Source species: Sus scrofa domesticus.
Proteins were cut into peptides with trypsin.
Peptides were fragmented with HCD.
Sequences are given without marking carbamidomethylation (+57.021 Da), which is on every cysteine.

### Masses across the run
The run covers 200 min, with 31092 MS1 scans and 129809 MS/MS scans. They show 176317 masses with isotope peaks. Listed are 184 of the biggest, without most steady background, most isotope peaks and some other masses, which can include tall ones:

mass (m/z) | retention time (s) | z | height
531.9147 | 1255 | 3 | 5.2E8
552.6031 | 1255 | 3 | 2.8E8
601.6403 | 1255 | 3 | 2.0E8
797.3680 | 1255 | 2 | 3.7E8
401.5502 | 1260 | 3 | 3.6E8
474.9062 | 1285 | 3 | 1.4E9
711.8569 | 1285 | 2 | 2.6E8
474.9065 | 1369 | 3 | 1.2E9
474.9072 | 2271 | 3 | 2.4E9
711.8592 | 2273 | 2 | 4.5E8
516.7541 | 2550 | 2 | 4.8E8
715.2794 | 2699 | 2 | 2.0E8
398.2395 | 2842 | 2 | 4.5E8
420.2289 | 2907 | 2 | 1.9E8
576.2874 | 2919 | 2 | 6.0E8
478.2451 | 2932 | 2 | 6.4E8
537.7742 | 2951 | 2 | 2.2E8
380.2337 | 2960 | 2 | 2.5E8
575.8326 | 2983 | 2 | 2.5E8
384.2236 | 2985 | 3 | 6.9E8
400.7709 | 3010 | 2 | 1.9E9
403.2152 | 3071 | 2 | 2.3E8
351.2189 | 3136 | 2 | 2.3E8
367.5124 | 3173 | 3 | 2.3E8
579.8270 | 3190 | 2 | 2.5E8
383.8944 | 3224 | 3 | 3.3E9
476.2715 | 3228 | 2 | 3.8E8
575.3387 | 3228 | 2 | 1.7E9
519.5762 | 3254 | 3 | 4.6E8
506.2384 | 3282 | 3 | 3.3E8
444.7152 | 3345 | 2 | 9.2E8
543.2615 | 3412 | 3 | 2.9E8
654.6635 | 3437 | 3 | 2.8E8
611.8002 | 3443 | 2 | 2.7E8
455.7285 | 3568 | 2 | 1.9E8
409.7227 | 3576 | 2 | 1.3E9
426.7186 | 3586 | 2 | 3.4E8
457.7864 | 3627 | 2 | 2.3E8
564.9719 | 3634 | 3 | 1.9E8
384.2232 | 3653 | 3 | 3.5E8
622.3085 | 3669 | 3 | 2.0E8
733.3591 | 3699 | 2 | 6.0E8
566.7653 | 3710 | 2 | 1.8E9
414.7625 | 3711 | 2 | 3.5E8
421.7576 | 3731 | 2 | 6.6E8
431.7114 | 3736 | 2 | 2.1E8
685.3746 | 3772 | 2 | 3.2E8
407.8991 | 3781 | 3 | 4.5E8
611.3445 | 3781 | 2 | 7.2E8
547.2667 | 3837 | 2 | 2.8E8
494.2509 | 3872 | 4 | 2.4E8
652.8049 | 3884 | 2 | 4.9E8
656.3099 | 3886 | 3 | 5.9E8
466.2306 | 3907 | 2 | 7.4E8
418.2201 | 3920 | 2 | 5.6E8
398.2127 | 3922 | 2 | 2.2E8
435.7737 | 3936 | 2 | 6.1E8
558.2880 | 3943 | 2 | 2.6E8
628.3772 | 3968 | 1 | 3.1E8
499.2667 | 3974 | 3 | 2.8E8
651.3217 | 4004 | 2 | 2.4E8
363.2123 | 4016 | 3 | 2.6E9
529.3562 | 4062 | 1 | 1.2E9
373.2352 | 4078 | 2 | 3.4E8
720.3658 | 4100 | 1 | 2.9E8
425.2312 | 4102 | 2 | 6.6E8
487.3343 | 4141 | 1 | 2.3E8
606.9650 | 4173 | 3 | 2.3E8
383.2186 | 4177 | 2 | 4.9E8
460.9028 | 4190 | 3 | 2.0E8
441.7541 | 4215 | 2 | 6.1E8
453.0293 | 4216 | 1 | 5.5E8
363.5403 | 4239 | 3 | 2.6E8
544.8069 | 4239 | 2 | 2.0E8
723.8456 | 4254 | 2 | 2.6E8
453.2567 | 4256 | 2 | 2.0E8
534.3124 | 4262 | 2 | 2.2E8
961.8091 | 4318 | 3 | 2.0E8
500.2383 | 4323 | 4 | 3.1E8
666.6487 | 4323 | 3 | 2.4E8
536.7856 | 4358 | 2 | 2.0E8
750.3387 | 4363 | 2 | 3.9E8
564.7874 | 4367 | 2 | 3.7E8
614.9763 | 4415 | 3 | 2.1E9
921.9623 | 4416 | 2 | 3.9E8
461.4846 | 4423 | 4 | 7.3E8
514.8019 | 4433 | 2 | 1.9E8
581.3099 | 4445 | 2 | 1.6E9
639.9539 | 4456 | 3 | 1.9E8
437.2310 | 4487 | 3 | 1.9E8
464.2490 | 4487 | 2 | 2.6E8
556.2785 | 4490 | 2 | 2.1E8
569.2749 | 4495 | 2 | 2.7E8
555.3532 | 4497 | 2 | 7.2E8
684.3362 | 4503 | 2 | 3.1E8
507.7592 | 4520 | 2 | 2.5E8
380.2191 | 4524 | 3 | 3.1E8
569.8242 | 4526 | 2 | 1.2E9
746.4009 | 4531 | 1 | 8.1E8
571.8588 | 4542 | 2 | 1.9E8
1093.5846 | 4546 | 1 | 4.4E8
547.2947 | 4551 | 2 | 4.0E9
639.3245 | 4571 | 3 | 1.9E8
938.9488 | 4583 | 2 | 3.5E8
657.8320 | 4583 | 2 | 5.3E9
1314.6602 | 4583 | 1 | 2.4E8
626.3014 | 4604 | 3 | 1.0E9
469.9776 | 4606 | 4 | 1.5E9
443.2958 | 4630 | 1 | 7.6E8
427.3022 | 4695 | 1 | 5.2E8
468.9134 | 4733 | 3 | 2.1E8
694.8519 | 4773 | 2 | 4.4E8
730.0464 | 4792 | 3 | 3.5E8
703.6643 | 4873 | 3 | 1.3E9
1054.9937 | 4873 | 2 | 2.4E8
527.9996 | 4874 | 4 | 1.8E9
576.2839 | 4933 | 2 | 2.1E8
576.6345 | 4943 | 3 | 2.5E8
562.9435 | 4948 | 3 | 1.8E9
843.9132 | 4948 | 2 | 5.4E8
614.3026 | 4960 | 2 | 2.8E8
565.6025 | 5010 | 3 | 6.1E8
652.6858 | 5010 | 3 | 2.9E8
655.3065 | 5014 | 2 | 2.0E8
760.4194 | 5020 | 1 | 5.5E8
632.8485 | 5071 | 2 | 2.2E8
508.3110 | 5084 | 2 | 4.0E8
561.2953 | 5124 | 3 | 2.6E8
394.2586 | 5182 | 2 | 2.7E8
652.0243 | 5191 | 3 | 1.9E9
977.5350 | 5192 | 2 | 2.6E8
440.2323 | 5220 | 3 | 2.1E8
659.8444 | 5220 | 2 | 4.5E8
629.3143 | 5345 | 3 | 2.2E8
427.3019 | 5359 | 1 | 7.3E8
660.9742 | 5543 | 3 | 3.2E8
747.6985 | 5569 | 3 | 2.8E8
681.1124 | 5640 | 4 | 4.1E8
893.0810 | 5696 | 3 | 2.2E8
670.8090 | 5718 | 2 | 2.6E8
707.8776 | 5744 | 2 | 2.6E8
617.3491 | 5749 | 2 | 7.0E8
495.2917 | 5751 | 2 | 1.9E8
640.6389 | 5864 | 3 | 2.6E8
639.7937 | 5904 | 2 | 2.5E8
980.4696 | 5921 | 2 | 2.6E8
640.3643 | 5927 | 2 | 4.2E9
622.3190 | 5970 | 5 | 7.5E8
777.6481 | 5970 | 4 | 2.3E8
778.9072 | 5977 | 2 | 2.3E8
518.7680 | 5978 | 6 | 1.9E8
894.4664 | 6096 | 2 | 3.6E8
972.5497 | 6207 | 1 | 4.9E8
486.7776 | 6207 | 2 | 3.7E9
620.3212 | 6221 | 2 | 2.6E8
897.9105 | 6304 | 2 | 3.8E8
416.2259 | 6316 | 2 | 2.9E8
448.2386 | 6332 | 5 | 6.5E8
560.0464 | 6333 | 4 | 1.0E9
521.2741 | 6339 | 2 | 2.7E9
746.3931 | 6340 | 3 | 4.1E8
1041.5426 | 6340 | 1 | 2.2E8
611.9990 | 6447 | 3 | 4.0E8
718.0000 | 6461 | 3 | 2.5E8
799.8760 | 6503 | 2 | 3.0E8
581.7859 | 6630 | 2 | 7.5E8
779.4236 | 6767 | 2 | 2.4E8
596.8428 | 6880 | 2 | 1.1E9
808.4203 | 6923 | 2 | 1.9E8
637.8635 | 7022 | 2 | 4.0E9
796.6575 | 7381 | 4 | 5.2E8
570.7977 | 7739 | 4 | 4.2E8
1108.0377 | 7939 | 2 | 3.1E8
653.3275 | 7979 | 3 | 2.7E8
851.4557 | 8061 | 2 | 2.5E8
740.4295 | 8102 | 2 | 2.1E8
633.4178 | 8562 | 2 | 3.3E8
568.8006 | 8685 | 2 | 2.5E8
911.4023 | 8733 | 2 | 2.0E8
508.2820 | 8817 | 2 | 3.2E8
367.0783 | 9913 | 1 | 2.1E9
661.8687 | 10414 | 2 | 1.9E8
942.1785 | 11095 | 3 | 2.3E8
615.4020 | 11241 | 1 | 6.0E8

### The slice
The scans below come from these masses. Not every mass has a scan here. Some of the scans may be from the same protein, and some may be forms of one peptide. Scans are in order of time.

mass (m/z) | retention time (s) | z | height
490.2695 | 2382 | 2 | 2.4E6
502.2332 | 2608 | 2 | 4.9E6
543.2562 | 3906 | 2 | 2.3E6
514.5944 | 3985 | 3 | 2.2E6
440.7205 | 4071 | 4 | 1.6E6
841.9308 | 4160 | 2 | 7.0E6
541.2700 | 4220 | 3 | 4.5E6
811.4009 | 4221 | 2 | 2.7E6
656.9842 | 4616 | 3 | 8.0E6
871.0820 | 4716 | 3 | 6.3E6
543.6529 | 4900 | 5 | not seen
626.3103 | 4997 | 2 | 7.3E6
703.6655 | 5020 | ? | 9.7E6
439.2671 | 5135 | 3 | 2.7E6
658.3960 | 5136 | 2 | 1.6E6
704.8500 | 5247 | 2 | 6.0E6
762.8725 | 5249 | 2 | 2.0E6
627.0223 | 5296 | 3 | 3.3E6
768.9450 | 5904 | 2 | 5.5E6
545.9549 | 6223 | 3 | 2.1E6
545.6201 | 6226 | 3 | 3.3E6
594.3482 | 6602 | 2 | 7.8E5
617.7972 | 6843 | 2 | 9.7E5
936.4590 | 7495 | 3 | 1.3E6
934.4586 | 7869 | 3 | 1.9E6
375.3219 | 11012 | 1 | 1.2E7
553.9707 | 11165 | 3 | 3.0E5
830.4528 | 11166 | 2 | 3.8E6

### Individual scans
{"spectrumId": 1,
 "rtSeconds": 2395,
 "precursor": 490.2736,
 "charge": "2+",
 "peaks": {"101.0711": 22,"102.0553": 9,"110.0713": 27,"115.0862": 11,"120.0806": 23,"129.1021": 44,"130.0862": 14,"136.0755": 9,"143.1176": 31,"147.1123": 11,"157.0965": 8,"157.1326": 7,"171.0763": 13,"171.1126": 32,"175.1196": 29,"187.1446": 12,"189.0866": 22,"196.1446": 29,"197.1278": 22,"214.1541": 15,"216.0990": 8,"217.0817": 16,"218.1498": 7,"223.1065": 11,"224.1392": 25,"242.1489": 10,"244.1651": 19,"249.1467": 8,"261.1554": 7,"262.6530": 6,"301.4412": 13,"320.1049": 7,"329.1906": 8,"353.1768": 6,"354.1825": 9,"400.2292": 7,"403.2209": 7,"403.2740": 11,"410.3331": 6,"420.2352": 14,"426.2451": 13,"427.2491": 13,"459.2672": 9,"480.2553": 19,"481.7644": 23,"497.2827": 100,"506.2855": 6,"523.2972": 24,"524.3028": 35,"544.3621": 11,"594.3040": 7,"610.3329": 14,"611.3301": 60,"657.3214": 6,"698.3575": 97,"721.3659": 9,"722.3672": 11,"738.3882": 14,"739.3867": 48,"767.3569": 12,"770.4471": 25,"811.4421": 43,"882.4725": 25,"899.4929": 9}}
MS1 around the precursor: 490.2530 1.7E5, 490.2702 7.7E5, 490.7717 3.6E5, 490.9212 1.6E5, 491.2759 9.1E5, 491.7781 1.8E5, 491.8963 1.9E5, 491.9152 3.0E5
Sequence: QLQSPPGPR, probability 0.90
Ions assigned: 101.07 -> a1; 175.12 -> y1; 214.15 -> a2; 224.14 -> b2-H2O; 242.15 -> b2; 329.19 -> y3; 353.18 -> b3-NH3; 426.25 -> y4; 523.30 -> y5; 610.33 -> y6; 721.37 -> y7-NH3; 738.39 -> y7

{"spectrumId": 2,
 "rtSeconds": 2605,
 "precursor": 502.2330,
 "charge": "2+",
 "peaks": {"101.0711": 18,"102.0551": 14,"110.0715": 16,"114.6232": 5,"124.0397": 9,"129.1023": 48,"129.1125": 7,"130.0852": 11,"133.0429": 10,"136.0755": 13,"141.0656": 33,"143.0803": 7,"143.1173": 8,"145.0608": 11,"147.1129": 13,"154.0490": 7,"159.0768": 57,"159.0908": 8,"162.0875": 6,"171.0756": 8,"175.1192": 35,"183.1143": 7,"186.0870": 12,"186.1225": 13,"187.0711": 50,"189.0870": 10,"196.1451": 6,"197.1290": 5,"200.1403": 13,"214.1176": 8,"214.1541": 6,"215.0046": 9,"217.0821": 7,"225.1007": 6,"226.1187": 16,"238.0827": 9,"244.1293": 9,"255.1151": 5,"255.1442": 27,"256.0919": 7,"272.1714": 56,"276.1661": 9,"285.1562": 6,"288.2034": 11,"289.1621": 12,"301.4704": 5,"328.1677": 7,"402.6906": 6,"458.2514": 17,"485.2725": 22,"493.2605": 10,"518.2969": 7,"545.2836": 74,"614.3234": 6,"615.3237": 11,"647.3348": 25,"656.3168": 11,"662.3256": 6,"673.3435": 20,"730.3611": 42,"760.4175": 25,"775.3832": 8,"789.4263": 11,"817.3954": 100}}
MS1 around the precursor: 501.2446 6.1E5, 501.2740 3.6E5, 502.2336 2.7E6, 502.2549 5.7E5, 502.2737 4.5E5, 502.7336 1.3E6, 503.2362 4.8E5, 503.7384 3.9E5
Sequence: GESGQSWPR, probability 0.99
Ions assigned: 101.07 -> imm(Q); 102.06 -> imm(E); 129.11 -> imm(R); 145.06 -> SG internal; 159.08 -> a2; 159.09 -> imm(W); 175.12 -> y1; 186.09 -> GQ internal; 187.07 -> b2; 189.09 -> ES-CO internal; 217.08 -> ES internal; 255.14 -> y2-NH3; 256.09 -> b3-H2O; 272.17 -> y2; 328.17 -> y5-H2O 2+; 458.25 -> y3; 545.28 -> y4; 656.32 -> y5-NH3; 673.34 -> y5; 730.36 -> y6; 817.40 -> y7

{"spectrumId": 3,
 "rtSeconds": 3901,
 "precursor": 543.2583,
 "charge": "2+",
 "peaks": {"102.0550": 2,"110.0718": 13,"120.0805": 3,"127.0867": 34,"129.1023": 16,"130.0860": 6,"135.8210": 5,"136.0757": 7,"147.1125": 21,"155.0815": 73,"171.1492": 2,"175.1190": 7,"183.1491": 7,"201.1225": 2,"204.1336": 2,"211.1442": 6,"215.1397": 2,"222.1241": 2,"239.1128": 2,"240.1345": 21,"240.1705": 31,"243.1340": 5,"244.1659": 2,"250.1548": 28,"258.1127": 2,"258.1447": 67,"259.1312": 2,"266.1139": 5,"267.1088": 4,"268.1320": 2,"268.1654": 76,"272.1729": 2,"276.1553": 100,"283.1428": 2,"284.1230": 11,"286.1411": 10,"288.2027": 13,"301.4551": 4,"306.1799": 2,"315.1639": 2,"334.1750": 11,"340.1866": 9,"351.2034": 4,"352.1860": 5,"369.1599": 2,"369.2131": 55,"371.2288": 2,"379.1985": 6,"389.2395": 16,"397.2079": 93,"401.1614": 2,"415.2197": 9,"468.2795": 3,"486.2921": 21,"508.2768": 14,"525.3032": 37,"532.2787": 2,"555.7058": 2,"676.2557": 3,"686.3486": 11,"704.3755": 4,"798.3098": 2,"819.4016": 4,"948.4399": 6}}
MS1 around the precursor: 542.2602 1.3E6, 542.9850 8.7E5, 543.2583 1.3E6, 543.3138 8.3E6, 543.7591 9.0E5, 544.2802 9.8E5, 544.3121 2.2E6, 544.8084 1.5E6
Sequence: HEDGLMDLR, probability 0.90
Ions assigned: 102.06 -> imm(E); 110.07 -> imm(H); 175.12 -> y1; 239.11 -> a2; 267.11 -> b2; 288.20 -> y2; 704.38 -> y6; 798.31 -> b7; 819.40 -> y7; 948.44 -> y8

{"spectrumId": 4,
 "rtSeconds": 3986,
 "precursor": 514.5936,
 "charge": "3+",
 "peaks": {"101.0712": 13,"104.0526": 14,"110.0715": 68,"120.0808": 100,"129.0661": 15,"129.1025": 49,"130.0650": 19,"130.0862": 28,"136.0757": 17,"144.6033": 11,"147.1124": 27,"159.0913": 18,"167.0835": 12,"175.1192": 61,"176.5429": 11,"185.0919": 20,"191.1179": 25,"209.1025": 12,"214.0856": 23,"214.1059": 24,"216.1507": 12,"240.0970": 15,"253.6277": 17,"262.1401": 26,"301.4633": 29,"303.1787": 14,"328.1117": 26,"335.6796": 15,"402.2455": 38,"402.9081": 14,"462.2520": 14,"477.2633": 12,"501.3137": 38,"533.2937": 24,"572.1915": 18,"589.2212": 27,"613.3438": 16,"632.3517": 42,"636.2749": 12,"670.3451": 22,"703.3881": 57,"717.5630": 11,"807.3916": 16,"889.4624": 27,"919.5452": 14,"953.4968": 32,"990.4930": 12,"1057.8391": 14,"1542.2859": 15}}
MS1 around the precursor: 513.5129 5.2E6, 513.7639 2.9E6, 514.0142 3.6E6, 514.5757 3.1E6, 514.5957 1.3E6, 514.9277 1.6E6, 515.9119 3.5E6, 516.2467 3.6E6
Sequence: QQASHTWAMVVQR, probability 0.99
Ions assigned: 101.07 -> a1; 104.05 -> imm(M); 110.07 -> imm(H); 159.09 -> imm(W); 175.12 -> y1; 240.10 -> b2-NH3; 303.18 -> y2; 402.25 -> y3; 501.31 -> y4; 632.35 -> y5; 636.27 -> b6-NH3; 703.39 -> y6; 889.46 -> y7

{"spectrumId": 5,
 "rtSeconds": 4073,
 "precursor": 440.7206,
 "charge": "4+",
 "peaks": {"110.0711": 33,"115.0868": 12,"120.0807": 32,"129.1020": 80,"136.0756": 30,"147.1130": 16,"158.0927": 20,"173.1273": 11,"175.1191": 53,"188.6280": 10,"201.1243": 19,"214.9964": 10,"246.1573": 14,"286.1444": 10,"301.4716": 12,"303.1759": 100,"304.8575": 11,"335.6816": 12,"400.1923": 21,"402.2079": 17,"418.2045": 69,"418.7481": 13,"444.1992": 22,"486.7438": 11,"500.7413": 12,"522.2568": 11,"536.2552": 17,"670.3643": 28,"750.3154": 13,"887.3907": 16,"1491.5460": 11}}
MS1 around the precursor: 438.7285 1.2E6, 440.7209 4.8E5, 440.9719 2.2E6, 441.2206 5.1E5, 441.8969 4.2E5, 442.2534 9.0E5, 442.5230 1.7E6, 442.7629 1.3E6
Sequence: AKEEYEHLAASLDGAR, probability 0.90
Ions assigned: 110.07 -> imm(H); 136.08 -> imm(Y); 158.09 -> y1-NH3; 173.13 -> SL-CO internal; 175.12 -> y1; 201.12 -> SL internal; 246.16 -> y2; 303.18 -> y3; 400.19 -> y4-H2O; 418.20 -> y4; 444.20 -> b7 2+; 500.74 -> b8 2+; 536.26 -> b9 2+; 887.39 -> b7

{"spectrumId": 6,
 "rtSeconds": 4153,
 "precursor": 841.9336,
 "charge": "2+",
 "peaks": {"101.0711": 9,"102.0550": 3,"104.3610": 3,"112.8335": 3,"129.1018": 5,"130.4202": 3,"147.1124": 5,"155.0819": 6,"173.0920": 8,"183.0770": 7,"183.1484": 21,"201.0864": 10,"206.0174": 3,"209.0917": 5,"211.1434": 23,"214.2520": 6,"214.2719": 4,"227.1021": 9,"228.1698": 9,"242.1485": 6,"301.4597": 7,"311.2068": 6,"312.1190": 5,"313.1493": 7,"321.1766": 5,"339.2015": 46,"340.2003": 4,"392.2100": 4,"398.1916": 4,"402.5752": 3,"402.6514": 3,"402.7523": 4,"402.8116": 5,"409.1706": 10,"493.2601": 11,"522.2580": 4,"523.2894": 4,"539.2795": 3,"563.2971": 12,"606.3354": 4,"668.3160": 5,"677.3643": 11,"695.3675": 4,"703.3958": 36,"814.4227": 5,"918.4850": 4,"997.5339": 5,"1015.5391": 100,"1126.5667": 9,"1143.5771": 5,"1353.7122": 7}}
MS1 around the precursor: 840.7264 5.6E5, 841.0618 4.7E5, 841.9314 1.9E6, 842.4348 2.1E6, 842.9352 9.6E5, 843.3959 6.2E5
Sequence: EAEPLQPSQPLTASSK, probability 0.99
Ions assigned: 101.07 -> imm(Q); 102.06 -> a1; 129.10 -> y1-H2O; 147.11 -> y1; 173.09 -> a2; 183.08 -> b2-H2O; 183.15 -> PL-CO internal; 201.09 -> b2; 209.09 -> EP-H2O internal; 211.14 -> PL internal; 227.10 -> EP internal; 242.15 -> LQ internal; 312.12 -> b3-H2O; 313.15 -> QPS internal; 321.18 -> y3; 339.20 -> PLQ internal; 392.21 -> y4; 409.17 -> b4-H2O; 493.26 -> y5; 522.26 -> b5-H2O; 523.29 -> PLQPS internal; 563.30 -> y11-H2O 2+; 606.34 -> y6; 668.32 -> b6; 677.36 -> y13 2+; 703.40 -> y7; 814.42 -> y8-NH3; 918.49 -> y9; 997.53 -> y10-H2O; 1015.54 -> y10; 1126.57 -> y11-NH3; 1353.71 -> y13

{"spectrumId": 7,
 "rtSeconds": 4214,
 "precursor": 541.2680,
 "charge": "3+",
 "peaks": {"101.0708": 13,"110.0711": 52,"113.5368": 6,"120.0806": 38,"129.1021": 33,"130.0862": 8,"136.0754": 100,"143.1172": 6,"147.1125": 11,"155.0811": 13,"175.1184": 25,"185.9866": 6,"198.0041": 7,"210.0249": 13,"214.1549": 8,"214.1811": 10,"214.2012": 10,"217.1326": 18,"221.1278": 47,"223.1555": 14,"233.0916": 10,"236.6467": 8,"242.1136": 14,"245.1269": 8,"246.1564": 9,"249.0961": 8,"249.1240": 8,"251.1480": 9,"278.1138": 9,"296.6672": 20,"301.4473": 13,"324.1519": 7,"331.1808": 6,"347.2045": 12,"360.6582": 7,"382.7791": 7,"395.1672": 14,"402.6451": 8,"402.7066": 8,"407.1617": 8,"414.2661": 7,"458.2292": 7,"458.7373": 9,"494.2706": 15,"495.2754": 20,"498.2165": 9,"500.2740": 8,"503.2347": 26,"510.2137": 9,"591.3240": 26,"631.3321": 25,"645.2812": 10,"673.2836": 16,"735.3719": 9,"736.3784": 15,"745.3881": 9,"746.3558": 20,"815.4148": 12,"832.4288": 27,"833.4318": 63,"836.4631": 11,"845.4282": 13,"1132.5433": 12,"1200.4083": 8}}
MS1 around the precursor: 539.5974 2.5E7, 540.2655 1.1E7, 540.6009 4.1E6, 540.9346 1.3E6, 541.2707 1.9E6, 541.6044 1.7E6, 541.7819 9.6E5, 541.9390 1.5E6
Sequence: TFQLDTAVDKPCAR, probability 0.90
Ions assigned: 101.07 -> imm(Q); 120.08 -> imm(F); 175.12 -> y1; 221.13 -> a2; 246.16 -> y2; 249.12 -> b2; 458.74 -> y8 2+; 503.23 -> y4; 631.33 -> y5; 746.36 -> y6; 845.43 -> y7; 1132.54 -> y10

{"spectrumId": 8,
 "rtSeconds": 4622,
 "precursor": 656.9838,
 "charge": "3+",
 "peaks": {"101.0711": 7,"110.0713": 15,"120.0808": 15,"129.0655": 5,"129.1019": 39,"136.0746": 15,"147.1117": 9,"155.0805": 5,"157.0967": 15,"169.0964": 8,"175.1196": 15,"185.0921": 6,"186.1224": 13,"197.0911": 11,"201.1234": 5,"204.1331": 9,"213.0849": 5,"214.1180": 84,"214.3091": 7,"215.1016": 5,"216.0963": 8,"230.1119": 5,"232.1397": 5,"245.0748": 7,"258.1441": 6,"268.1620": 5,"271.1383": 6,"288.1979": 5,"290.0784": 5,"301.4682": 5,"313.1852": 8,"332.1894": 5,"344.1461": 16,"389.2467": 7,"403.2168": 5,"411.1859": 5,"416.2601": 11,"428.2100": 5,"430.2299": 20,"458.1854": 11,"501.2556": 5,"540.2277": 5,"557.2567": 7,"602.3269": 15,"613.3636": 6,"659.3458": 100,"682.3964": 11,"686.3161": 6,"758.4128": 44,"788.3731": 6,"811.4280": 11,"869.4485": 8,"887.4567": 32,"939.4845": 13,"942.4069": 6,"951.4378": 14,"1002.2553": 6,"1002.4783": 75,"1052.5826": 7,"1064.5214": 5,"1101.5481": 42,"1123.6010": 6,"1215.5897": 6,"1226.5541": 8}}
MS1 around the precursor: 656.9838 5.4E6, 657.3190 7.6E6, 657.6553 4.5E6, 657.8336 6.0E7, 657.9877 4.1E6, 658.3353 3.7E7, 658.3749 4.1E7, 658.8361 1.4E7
Sequence: SPDGTCEVALQEGHVTLR, probability 0.99
Ions assigned: 101.07 -> imm(Q); 110.07 -> imm(H); 157.10 -> a2; 175.12 -> y1; 185.09 -> b2; 186.12 -> y3-H2O 2+; 288.20 -> y2; 313.19 -> y5 2+; 389.25 -> y3; 458.19 -> b5; 682.40 -> y6; 811.43 -> y7; 939.48 -> y8; 1052.58 -> y9; 1123.60 -> y10
Probably mixed in: VNVDEVGGEALGR (2+, m/z 657.83): 214.12 -> b2; 232.14 -> y2; 416.26 -> y4; 428.21 -> b4; 659.35 -> y7; 758.41 -> y8; 887.46 -> y9; 1002.48 -> y10; 1101.55 -> y11; 1215.59 -> y12

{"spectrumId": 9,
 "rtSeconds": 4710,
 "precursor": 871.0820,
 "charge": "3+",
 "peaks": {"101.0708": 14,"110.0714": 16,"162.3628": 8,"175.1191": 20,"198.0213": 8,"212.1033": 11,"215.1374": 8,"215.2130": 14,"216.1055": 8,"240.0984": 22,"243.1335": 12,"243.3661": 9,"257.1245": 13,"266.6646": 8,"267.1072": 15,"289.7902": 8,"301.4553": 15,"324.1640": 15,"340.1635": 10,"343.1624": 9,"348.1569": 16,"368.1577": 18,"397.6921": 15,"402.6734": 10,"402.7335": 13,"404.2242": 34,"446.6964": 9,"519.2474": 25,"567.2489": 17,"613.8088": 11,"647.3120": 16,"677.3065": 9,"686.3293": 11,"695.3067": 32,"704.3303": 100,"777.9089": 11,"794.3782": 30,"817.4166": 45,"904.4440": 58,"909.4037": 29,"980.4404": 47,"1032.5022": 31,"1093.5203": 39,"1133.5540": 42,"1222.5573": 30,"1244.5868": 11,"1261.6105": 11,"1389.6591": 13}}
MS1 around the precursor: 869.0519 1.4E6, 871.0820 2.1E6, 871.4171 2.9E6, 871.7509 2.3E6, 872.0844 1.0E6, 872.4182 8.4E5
Sequence: HETAQQVDALEQQTQSLGQDTQR, probability 0.99
Ions assigned: 101.07 -> imm(Q); 110.07 -> imm(H); 175.12 -> y1; 215.14 -> LE-CO internal; 243.13 -> LE internal; 257.12 -> QQ internal; 267.11 -> b2; 324.16 -> y5 2+; 340.16 -> a3; 343.16 -> QVD internal; 348.16 -> b6 2+; 368.16 -> b3; 397.69 -> b7 2+; 404.22 -> y3; 446.70 -> b8-NH3 2+; 519.25 -> y4; 567.25 -> b5; 647.31 -> y5; 677.31 -> b6-H2O; 686.33 -> y6-H2O; 695.31 -> b6; 704.33 -> y6; 794.38 -> b7; 817.42 -> y7; 904.44 -> y8; 909.40 -> b8; 980.44 -> b9; 1032.50 -> y9; 1093.52 -> b10; 1133.55 -> y10; 1222.56 -> b11; 1244.59 -> y11-NH3; 1261.61 -> y11; 1389.66 -> y12

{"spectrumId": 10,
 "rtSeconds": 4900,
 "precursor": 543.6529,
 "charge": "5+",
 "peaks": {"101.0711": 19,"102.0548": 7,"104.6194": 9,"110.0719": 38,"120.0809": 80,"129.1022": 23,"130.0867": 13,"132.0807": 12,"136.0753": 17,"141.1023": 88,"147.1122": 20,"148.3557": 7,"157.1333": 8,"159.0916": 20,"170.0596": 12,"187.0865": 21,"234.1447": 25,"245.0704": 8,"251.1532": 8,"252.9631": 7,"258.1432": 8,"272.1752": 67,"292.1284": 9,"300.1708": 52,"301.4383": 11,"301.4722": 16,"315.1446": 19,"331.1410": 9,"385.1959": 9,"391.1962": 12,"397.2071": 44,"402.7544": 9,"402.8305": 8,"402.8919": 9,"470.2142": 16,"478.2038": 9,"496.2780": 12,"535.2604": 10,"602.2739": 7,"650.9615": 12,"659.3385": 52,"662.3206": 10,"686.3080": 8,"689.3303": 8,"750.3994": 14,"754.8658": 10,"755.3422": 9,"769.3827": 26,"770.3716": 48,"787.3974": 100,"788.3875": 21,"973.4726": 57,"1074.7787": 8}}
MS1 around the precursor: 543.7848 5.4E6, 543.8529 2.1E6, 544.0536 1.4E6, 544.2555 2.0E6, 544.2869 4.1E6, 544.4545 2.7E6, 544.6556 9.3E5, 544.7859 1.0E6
Sequence: unknown
A peptide near this m/z would explain some peaks: IWQYVYSK (2+, m/z 543.78): 147.11 -> y1; 234.14 -> y2; 300.17 -> b2; 397.21 -> y3; 496.28 -> y4; 659.34 -> y5; 787.40 -> y6; 973.47 -> y7

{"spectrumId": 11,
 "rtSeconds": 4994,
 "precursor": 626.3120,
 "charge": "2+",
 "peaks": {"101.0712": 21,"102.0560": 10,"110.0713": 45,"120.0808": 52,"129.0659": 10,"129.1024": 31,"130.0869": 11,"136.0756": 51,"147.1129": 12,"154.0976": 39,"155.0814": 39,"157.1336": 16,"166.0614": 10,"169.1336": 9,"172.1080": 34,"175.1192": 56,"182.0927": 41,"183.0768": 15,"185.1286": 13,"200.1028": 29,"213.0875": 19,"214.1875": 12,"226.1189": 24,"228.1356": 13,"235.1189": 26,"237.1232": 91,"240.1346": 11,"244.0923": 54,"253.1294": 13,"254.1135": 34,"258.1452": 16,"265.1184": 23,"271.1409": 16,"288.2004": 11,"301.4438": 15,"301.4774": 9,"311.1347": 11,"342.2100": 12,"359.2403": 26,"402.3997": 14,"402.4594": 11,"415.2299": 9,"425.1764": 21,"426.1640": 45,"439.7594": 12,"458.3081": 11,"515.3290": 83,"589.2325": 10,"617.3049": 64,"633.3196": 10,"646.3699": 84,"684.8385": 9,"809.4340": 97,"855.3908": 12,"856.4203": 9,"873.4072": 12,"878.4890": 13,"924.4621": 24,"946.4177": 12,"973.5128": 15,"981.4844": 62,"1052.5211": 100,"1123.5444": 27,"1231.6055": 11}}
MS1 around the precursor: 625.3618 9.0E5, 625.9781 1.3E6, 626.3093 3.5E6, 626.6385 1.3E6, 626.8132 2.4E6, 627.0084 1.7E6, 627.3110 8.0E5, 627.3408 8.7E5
Sequence: QAAGDYMGVALR, probability 0.99
Ions assigned: 101.07 -> a1; 129.07 -> AG internal; 136.08 -> imm(Y); 157.13 -> AL-CO internal; 172.11 -> a2; 175.12 -> y1; 182.09 -> b2-H2O; 183.08 -> b2-NH3; 185.13 -> AL internal; 200.10 -> b2; 228.14 -> GVA internal; 244.09 -> AGD internal; 253.13 -> b3-H2O; 254.11 -> b3-NH3; 271.14 -> b3; 288.20 -> y2; 311.13 -> b4-NH3; 342.21 -> y3-NH3; 359.24 -> y3; 425.18 -> b5-H2O; 426.16 -> b5-NH3; 458.31 -> y4; 515.33 -> y5; 617.30 -> parent-H2O 2+; 646.37 -> y6; 809.43 -> y7; 924.46 -> y8; 946.42 -> b10-H2O; 981.48 -> y9; 1052.52 -> y10

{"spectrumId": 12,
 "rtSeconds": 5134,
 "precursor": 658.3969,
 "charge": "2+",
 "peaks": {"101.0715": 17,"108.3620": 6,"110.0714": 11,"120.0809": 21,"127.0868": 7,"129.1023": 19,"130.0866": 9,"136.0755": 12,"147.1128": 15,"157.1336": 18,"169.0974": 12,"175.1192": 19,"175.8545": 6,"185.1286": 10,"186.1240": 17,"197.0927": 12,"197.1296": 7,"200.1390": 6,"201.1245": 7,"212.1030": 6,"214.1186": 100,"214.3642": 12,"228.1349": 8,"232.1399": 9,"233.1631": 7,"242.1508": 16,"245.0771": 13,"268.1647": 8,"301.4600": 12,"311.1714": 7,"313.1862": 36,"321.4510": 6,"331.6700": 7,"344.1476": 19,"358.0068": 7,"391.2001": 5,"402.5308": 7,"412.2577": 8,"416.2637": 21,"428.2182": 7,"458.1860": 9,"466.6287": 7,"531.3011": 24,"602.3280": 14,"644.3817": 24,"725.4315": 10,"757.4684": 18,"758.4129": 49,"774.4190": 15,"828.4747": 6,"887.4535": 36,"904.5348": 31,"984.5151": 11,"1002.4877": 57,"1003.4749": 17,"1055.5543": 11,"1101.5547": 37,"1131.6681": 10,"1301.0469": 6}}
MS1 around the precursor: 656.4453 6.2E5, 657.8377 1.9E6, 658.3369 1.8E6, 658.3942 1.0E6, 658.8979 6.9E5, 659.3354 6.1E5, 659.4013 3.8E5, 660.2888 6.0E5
Sequence: AIQVFLLGGNRK, probability 0.99
Ions assigned: 101.07 -> imm(Q); 120.08 -> imm(F); 129.10 -> y1-H2O; 130.09 -> y1-NH3; 147.11 -> y1; 157.13 -> a2; 185.13 -> b2; 228.13 -> LGG internal; 313.19 -> b3; 412.26 -> b4; 531.30 -> y5; 644.38 -> y6; 757.47 -> y7; 904.53 -> y8; 1131.67 -> y10

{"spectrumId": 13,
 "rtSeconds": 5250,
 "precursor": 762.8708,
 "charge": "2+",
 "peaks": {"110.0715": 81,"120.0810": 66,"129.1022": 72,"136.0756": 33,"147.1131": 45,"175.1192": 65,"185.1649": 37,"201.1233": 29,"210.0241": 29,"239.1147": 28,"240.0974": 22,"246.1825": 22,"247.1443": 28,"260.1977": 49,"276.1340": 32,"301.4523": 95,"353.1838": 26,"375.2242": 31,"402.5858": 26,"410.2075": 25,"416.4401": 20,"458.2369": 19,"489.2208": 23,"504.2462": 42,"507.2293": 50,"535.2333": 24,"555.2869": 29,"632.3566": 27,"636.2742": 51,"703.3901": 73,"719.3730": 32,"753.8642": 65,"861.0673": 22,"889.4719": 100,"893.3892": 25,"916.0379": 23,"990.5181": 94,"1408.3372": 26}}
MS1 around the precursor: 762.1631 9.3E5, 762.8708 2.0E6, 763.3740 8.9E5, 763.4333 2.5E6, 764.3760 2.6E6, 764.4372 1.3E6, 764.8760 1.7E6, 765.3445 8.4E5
Compared with scan 4, the neutral mass is about 17.03 Da lighter. Recurring here: scan 4's y1, y5, y6 and y7.
Sequence: [Gln->pyro-Glu]-QQASHTWAMVVQR, probability 0.99
Ions assigned: 110.07 -> imm(H); 175.12 -> y1; 239.11 -> HT internal; 240.10 -> b2; 507.23 -> a5; 535.23 -> b5; 555.29 -> y9-H2O 2+; 632.36 -> y5; 636.27 -> b6; 703.39 -> y6; 753.86 -> parent-H2O 2+; 889.47 -> y7; 893.39 -> b8; 990.52 -> y8

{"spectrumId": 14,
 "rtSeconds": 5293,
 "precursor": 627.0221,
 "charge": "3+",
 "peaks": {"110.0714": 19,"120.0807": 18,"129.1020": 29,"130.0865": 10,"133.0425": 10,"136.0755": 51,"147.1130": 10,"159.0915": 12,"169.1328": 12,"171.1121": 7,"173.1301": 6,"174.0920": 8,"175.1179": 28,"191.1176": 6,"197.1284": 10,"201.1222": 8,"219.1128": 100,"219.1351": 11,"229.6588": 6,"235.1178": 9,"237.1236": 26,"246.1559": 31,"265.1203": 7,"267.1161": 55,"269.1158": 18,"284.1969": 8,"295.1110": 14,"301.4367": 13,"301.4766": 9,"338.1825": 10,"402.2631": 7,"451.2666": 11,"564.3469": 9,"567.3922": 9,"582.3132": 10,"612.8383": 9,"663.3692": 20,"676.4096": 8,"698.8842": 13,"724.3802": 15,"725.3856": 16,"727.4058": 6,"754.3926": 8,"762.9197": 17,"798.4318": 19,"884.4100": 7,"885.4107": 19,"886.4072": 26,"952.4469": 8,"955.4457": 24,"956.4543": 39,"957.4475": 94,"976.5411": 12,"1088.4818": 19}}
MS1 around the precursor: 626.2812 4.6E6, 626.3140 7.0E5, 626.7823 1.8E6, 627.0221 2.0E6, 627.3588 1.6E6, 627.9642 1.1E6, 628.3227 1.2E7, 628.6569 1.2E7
Sequence: LGLAQATLQGAGAPLRDAR, probability 0.90
Ions assigned: 171.11 -> b2; 175.12 -> y1; 246.16 -> y2; 284.20 -> b3; 612.84 -> y12 2+; 663.37 -> y13 2+; 698.88 -> y14 2+; 754.39 -> y15-NH3 2+; 762.92 -> y15 2+; 798.43 -> y16 2+

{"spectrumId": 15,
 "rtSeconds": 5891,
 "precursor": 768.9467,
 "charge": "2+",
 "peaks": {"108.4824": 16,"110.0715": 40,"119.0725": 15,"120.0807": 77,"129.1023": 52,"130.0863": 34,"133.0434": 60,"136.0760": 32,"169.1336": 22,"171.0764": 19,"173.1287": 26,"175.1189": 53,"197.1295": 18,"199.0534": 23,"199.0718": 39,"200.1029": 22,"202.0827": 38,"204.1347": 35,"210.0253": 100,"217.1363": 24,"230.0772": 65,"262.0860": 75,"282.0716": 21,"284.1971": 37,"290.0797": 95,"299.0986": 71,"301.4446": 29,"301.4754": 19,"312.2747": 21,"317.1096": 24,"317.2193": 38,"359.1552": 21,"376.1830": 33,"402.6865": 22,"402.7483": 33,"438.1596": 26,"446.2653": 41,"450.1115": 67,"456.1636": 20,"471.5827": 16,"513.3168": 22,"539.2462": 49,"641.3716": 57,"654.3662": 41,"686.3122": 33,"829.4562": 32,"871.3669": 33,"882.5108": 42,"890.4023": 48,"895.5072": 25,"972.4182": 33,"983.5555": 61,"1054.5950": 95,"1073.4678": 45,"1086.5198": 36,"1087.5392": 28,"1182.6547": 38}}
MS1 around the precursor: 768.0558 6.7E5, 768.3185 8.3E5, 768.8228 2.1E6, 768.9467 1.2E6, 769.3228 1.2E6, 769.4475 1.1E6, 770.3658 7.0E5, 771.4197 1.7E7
Sequence: LGLAQATLQGAGAPLR, probability 0.99
Ions assigned: 175.12 -> y1; 284.20 -> b3; 513.32 -> y5; 641.37 -> y7; 882.51 -> y9; 983.56 -> y10; 1054.60 -> y11; 1182.65 -> y12

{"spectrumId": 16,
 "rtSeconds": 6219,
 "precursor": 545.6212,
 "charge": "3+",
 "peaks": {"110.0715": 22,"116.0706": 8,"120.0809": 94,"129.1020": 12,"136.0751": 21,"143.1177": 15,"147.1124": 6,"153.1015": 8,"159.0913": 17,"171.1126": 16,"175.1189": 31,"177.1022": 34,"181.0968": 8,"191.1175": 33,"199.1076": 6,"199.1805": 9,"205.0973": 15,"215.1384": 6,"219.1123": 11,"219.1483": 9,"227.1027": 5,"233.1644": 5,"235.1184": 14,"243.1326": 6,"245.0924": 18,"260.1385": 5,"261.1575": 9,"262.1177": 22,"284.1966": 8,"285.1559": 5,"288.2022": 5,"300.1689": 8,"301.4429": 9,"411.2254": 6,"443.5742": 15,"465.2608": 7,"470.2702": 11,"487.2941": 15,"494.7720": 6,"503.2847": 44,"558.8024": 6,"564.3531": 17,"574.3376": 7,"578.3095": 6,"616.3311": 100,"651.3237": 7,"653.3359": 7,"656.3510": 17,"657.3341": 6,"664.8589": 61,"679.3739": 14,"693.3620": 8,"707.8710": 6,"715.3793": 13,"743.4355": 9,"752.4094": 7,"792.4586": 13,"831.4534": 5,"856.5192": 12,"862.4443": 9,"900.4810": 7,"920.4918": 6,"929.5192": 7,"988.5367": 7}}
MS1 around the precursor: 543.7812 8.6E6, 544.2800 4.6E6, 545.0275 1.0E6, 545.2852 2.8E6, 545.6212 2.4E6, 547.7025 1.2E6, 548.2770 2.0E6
Sequence: GFTPPEPLRFPGYR at M+1, probability 0.90
Ions assigned: 120.08 -> imm(F); 136.08 -> imm(Y); 171.11 -> TP-CO internal; 175.12 -> y1; 177.10 -> a2; 181.10 -> TP-H2O internal; 199.11 -> TP internal; 205.10 -> b2; 227.10 -> PE internal; 443.57 -> y11 3+; 494.77 -> y8-NH3 2+; 503.28 -> y8 2+; 558.80 -> y9-H2O 2+; 616.33 -> y10 2+; 656.35 -> y11-NH3 2+; 664.86 -> y11 2+; 715.38 -> y12 2+; 988.54 -> y8-NH3

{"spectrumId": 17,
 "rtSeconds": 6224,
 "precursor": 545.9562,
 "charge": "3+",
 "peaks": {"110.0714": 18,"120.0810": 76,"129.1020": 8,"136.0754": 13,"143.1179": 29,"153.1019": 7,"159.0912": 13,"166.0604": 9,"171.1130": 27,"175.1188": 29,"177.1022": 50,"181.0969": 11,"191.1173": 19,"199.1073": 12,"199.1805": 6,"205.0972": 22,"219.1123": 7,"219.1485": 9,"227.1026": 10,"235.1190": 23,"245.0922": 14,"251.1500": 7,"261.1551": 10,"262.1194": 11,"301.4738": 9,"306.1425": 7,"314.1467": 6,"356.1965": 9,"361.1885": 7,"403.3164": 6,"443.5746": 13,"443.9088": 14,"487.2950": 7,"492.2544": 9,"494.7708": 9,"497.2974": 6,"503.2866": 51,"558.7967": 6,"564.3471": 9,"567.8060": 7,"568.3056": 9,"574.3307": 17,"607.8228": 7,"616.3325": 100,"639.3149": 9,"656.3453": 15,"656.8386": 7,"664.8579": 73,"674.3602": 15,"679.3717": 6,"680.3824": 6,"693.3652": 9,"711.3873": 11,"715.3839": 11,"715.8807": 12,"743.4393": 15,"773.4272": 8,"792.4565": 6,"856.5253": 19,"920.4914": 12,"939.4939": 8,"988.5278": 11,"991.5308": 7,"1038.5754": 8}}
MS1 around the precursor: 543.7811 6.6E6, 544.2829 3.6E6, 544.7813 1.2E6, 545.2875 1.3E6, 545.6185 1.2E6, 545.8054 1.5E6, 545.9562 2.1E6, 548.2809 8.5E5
Sequence: GFTPPEPLRFPGYR at M+2, probability 0.99
Ions assigned: 120.08 -> imm(F); 136.08 -> imm(Y); 171.11 -> TP-CO internal; 175.12 -> y1; 177.10 -> a2; 181.10 -> TP-H2O internal; 199.11 -> TP internal; 205.10 -> b2; 227.10 -> PE internal; 306.14 -> b3; 443.57 -> y11 3+; 443.91 -> y11 3+ iso1; 492.25 -> y4; 494.77 -> y8-NH3 2+; 503.29 -> y8 2+; 558.80 -> y9-H2O 2+; 567.81 -> y9 2+; 568.31 -> y9 2+ iso1; 607.82 -> y10-NH3 2+; 616.33 -> y10 2+; 656.35 -> y11-NH3 2+; 664.86 -> y11 2+; 715.38 -> y12 2+; 715.88 -> y12 2+ iso1; 988.53 -> y8-NH3

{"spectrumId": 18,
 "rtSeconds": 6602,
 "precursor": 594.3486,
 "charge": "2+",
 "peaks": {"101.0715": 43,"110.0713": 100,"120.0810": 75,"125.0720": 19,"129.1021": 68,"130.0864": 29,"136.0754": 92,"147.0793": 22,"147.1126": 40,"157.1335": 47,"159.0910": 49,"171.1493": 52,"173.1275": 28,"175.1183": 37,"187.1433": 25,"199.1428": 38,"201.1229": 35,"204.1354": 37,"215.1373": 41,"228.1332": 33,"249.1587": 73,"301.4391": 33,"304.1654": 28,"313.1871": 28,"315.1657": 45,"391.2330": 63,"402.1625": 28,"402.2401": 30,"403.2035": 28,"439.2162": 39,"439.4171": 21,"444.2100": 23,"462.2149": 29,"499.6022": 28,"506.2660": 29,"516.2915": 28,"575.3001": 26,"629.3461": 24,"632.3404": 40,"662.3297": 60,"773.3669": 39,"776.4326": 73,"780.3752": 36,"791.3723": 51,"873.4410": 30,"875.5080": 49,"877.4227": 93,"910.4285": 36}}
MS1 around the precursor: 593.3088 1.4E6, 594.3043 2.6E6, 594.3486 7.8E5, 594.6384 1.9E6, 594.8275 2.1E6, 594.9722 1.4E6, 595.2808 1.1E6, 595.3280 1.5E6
Against scan 12, the neutral mass is about 128.10 Da lighter. Shared peaks include scan 12's b3. Shifted by that mass: scan 12's y5 to 403.20 (y4 here), y6 to 516.29 (y5 here), y8 to 776.43 (y7 here).
Sequence: AIQVFLLGGNR, probability 0.99
Ions assigned: 101.07 -> imm(Q); 120.08 -> imm(F); 157.13 -> a2; 175.12 -> y1; 313.19 -> b3; 403.20 -> y4; 516.29 -> y5; 776.43 -> y7; 875.51 -> y8

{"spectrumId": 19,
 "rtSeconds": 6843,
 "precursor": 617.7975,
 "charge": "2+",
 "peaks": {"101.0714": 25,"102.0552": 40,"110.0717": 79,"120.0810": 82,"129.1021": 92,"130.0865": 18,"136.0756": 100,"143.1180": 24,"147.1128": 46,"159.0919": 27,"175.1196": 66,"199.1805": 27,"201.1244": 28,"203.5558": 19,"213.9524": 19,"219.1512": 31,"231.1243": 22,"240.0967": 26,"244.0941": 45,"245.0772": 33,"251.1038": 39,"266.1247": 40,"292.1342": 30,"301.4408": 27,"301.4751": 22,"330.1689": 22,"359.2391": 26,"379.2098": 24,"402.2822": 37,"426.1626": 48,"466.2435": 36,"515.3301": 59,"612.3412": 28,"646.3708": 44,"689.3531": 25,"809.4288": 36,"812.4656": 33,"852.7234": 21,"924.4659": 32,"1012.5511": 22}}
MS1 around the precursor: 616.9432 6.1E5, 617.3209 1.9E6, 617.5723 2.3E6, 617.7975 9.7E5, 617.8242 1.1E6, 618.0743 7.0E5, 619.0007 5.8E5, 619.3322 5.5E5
Against scan 11, the neutral mass is about 17.03 Da lighter. Shared peaks include that scan's y1, y3, y5, y6, y7 and y8.
Sequence: [Gln->pyro-Glu]-QAAGDYMGVALR, probability 0.99
Ions assigned: 101.07 -> imm(Q); 136.08 -> imm(Y); 175.12 -> y1; 244.09 -> AGD internal; 359.24 -> y3; 426.16 -> b5; 515.33 -> y5; 646.37 -> y6; 809.43 -> y7; 924.47 -> y8

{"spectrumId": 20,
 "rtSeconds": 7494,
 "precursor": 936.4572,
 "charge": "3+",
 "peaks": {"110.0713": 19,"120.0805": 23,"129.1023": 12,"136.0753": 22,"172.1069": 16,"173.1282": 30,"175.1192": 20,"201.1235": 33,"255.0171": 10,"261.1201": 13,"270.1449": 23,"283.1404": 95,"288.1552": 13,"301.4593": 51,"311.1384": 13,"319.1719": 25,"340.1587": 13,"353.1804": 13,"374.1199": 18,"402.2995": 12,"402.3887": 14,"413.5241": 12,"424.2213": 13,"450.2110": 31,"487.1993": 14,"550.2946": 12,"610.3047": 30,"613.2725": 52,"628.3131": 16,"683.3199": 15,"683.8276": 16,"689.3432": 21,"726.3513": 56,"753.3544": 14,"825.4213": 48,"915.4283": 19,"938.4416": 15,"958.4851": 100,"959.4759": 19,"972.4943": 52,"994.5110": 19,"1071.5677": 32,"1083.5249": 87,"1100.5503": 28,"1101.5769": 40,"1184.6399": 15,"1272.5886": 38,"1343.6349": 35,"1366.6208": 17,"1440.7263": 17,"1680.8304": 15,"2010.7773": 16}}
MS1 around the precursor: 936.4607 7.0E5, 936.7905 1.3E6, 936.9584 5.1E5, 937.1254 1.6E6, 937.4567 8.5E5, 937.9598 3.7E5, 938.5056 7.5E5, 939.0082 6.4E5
Sequence: FYLQHPEPAPGQVAGDQFVLYMGSR, probability 0.99
Ions assigned: 110.07 -> imm(H); 120.08 -> imm(F); 136.08 -> imm(Y); 175.12 -> y1; 283.14 -> a2; 311.14 -> b2; 319.17 -> y3; 424.22 -> b3; 450.21 -> y4; 550.29 -> PAPGQV internal; 610.30 -> b11-H2O 2+; 613.27 -> y5; 683.32 -> b12 2+; 683.83 -> b12 2+ iso1; 689.34 -> b5; 726.35 -> y6; 825.42 -> y7; 915.43 -> b7; 938.44 -> y18-NH3 2+; 972.49 -> y8; 1083.52 -> b9; 1100.55 -> y9; 1272.59 -> y11; 1343.63 -> y12

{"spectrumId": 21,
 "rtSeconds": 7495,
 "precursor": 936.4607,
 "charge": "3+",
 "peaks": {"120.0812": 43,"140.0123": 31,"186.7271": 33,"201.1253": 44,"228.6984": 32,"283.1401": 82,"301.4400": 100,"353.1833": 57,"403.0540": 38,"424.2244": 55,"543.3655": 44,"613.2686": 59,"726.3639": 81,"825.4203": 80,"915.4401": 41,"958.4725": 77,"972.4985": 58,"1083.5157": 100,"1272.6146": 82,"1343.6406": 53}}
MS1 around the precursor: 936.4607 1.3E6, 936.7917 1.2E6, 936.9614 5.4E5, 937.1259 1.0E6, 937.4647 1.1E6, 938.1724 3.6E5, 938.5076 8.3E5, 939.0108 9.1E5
Same precursor as scan 20 and at about the same time. Shared peaks include that scan's b7, b9, y5, y6, y7, y8, y11 and y12.
Sequence: FYLQHPEPAPGQVAGDQFVLYMGSR, probability 0.90
Ions assigned: 120.08 -> imm(F); 283.14 -> a2; 424.22 -> b3; 613.27 -> y5; 726.36 -> y6; 825.42 -> y7; 915.44 -> b7; 972.50 -> y8; 1083.52 -> b9; 1272.61 -> y11; 1343.64 -> y12

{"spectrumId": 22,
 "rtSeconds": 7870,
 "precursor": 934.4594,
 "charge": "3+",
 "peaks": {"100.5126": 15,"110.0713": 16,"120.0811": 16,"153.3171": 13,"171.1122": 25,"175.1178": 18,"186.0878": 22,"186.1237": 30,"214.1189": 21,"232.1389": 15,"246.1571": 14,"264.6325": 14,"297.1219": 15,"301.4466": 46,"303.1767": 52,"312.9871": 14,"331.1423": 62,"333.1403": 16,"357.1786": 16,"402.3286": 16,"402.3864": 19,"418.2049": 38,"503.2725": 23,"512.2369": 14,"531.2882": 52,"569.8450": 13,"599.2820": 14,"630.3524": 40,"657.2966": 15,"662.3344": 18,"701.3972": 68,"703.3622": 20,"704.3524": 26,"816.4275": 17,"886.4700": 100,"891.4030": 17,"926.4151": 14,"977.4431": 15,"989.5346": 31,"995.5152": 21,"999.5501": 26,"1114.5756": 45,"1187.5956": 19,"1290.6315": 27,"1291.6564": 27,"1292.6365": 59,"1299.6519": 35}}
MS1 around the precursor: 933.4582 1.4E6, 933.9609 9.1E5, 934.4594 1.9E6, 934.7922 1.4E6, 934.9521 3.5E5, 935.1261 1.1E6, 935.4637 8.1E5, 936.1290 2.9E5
Sequence: NVEQWQGQYAGLQGQDLGQAVLDAGR, probability 0.99
Ions assigned: 175.12 -> y1; 186.09 -> QG internal; 186.12 -> a2; 214.12 -> b2; 232.14 -> y2; 303.18 -> y3; 418.20 -> y4; 531.29 -> y5; 630.35 -> y6; 657.30 -> b5; 701.40 -> y7; 886.47 -> y9; 999.55 -> y10; 1114.58 -> y11; 1299.65 -> y13
Probably mixed in: AVCMLSNTTAIAEAWAR (2+, m/z 932.96): 171.11 -> b2; 246.16 -> y2; 331.14 -> b3; 503.27 -> y4; 816.43 -> y7; 1290.63 -> y12

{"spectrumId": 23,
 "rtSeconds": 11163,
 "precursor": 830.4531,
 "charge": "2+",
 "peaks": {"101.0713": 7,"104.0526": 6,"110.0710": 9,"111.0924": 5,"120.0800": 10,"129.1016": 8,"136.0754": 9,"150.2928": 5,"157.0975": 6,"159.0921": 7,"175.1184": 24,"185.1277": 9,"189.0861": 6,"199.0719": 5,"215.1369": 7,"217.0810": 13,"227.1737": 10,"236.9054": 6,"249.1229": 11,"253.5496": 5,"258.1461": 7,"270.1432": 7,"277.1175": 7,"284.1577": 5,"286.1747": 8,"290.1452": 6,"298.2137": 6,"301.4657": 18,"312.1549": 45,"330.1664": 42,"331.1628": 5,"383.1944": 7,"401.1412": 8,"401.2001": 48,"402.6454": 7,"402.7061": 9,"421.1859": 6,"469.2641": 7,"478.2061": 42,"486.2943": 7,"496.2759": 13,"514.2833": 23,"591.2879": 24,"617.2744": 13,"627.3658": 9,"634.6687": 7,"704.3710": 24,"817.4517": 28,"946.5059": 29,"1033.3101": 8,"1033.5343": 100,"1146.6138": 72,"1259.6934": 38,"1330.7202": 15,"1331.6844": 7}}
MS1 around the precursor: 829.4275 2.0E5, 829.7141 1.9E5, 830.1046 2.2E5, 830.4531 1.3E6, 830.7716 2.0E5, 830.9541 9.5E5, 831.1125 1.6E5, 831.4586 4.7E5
Sequence: DTLALLSELLLGMDR, probability 0.99
Ions assigned: 104.05 -> imm(M); 175.12 -> y1; 185.13 -> LA internal; 189.09 -> a2; 199.07 -> b2-H2O; 215.14 -> TL internal; 217.08 -> b2; 227.17 -> LL internal; 286.17 -> TLA internal; 290.15 -> y2; 298.21 -> LAL internal; 312.15 -> b3-H2O; 330.17 -> b3; 383.19 -> b4-H2O; 401.20 -> b4; 421.19 -> y3; 478.21 -> y4; 496.28 -> b5-H2O; 514.28 -> b5; 591.29 -> y5; 627.37 -> b6; 704.37 -> y6; 817.45 -> y7; 946.51 -> y8; 1033.53 -> y9; 1146.61 -> y10; 1259.69 -> y11; 1330.72 -> y12

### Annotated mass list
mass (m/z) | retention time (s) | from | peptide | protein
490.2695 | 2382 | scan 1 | QLQSPPGPR | Laminin subunit alpha-5 (A0A480YRQ6)
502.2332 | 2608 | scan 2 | GESGQSWPR | Prostaglandin E synthase 3 (A0A4X1W7V8)
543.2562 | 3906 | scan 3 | HEDGLMDLR | Laminin subunit alpha-5 (A0A480YRQ6)
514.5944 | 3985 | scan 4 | QQASHTWAMVVQR | Laminin subunit alpha-5 (A0A480YRQ6)
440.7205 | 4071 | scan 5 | AKEEYEHLAASLDGAR | Laminin subunit alpha-5 (A0A480YRQ6)
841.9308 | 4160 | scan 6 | EAEPLQPSQPLTASSK | Laminin subunit alpha-5 (A0A480YRQ6)
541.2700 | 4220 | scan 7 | TFQLDTAVDKPCAR | Laminin subunit alpha-5 (A0A480YRQ6)
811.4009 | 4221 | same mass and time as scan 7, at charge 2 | TFQLDTAVDKPCAR | Laminin subunit alpha-5 (A0A480YRQ6)
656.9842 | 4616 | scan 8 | SPDGTCEVALQEGHVTLR | Laminin subunit alpha-5 (A0A480YRQ6)
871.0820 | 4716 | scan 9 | HETAQQVDALEQQTQSLGQDTQR | Laminin subunit alpha-5 (A0A480YRQ6)
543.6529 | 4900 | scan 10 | unassigned | -
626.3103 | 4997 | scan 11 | QAAGDYMGVALR | Laminin subunit alpha-5 (A0A480YRQ6)
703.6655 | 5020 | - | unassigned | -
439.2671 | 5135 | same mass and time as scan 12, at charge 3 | AIQVFLLGGNRK | Laminin subunit alpha-5 (A0A480YRQ6)
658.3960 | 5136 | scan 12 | AIQVFLLGGNRK | Laminin subunit alpha-5 (A0A480YRQ6)
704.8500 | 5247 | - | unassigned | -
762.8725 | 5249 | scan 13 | [Gln->pyro-Glu]-QQASHTWAMVVQR | Laminin subunit alpha-5 (A0A480YRQ6)
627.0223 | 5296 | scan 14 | LGLAQATLQGAGAPLRDAR | Laminin subunit alpha-5 (A0A480YRQ6)
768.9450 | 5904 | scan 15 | LGLAQATLQGAGAPLR | Laminin subunit alpha-5 (A0A480YRQ6)
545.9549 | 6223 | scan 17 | GFTPPEPLRFPGYR at M+2 | Laminin subunit alpha-5 (A0A480YRQ6)
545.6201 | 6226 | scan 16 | GFTPPEPLRFPGYR at M+1 | Laminin subunit alpha-5 (A0A480YRQ6)
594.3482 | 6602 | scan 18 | AIQVFLLGGNR | Laminin subunit alpha-5 (A0A480YRQ6)
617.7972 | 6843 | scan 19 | [Gln->pyro-Glu]-QAAGDYMGVALR | Laminin subunit alpha-5 (A0A480YRQ6)
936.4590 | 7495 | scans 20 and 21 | FYLQHPEPAPGQVAGDQFVLYMGSR | Laminin subunit alpha-5 (A0A480YRQ6)
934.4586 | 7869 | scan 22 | NVEQWQGQYAGLQGQDLGQAVLDAGR | Laminin subunit alpha-5 (A0A480YRQ6)
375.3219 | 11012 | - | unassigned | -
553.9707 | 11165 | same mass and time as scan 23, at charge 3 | DTLALLSELLLGMDR | Laminin subunit alpha-5 (A0A480YRQ6)
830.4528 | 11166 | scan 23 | DTLALLSELLLGMDR | Laminin subunit alpha-5 (A0A480YRQ6)

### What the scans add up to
- Scans 1, 3, 4, 5, 6, 7, 8, 9, 11, 12, 13, 14, 15, 16, 17, 18, 19, 20, 21, 22 and 23: 17 peptides of Laminin subunit alpha-5 (A0A480YRQ6). These scans cover residues 2225-2256, 2384-2392, 2442-2472, 2551-2563, 2590-2608, 2663-2688, 2771-2807, 2891-2904, 2925-2938, 3017-3044 and 3175-3192 of its 3707 residues.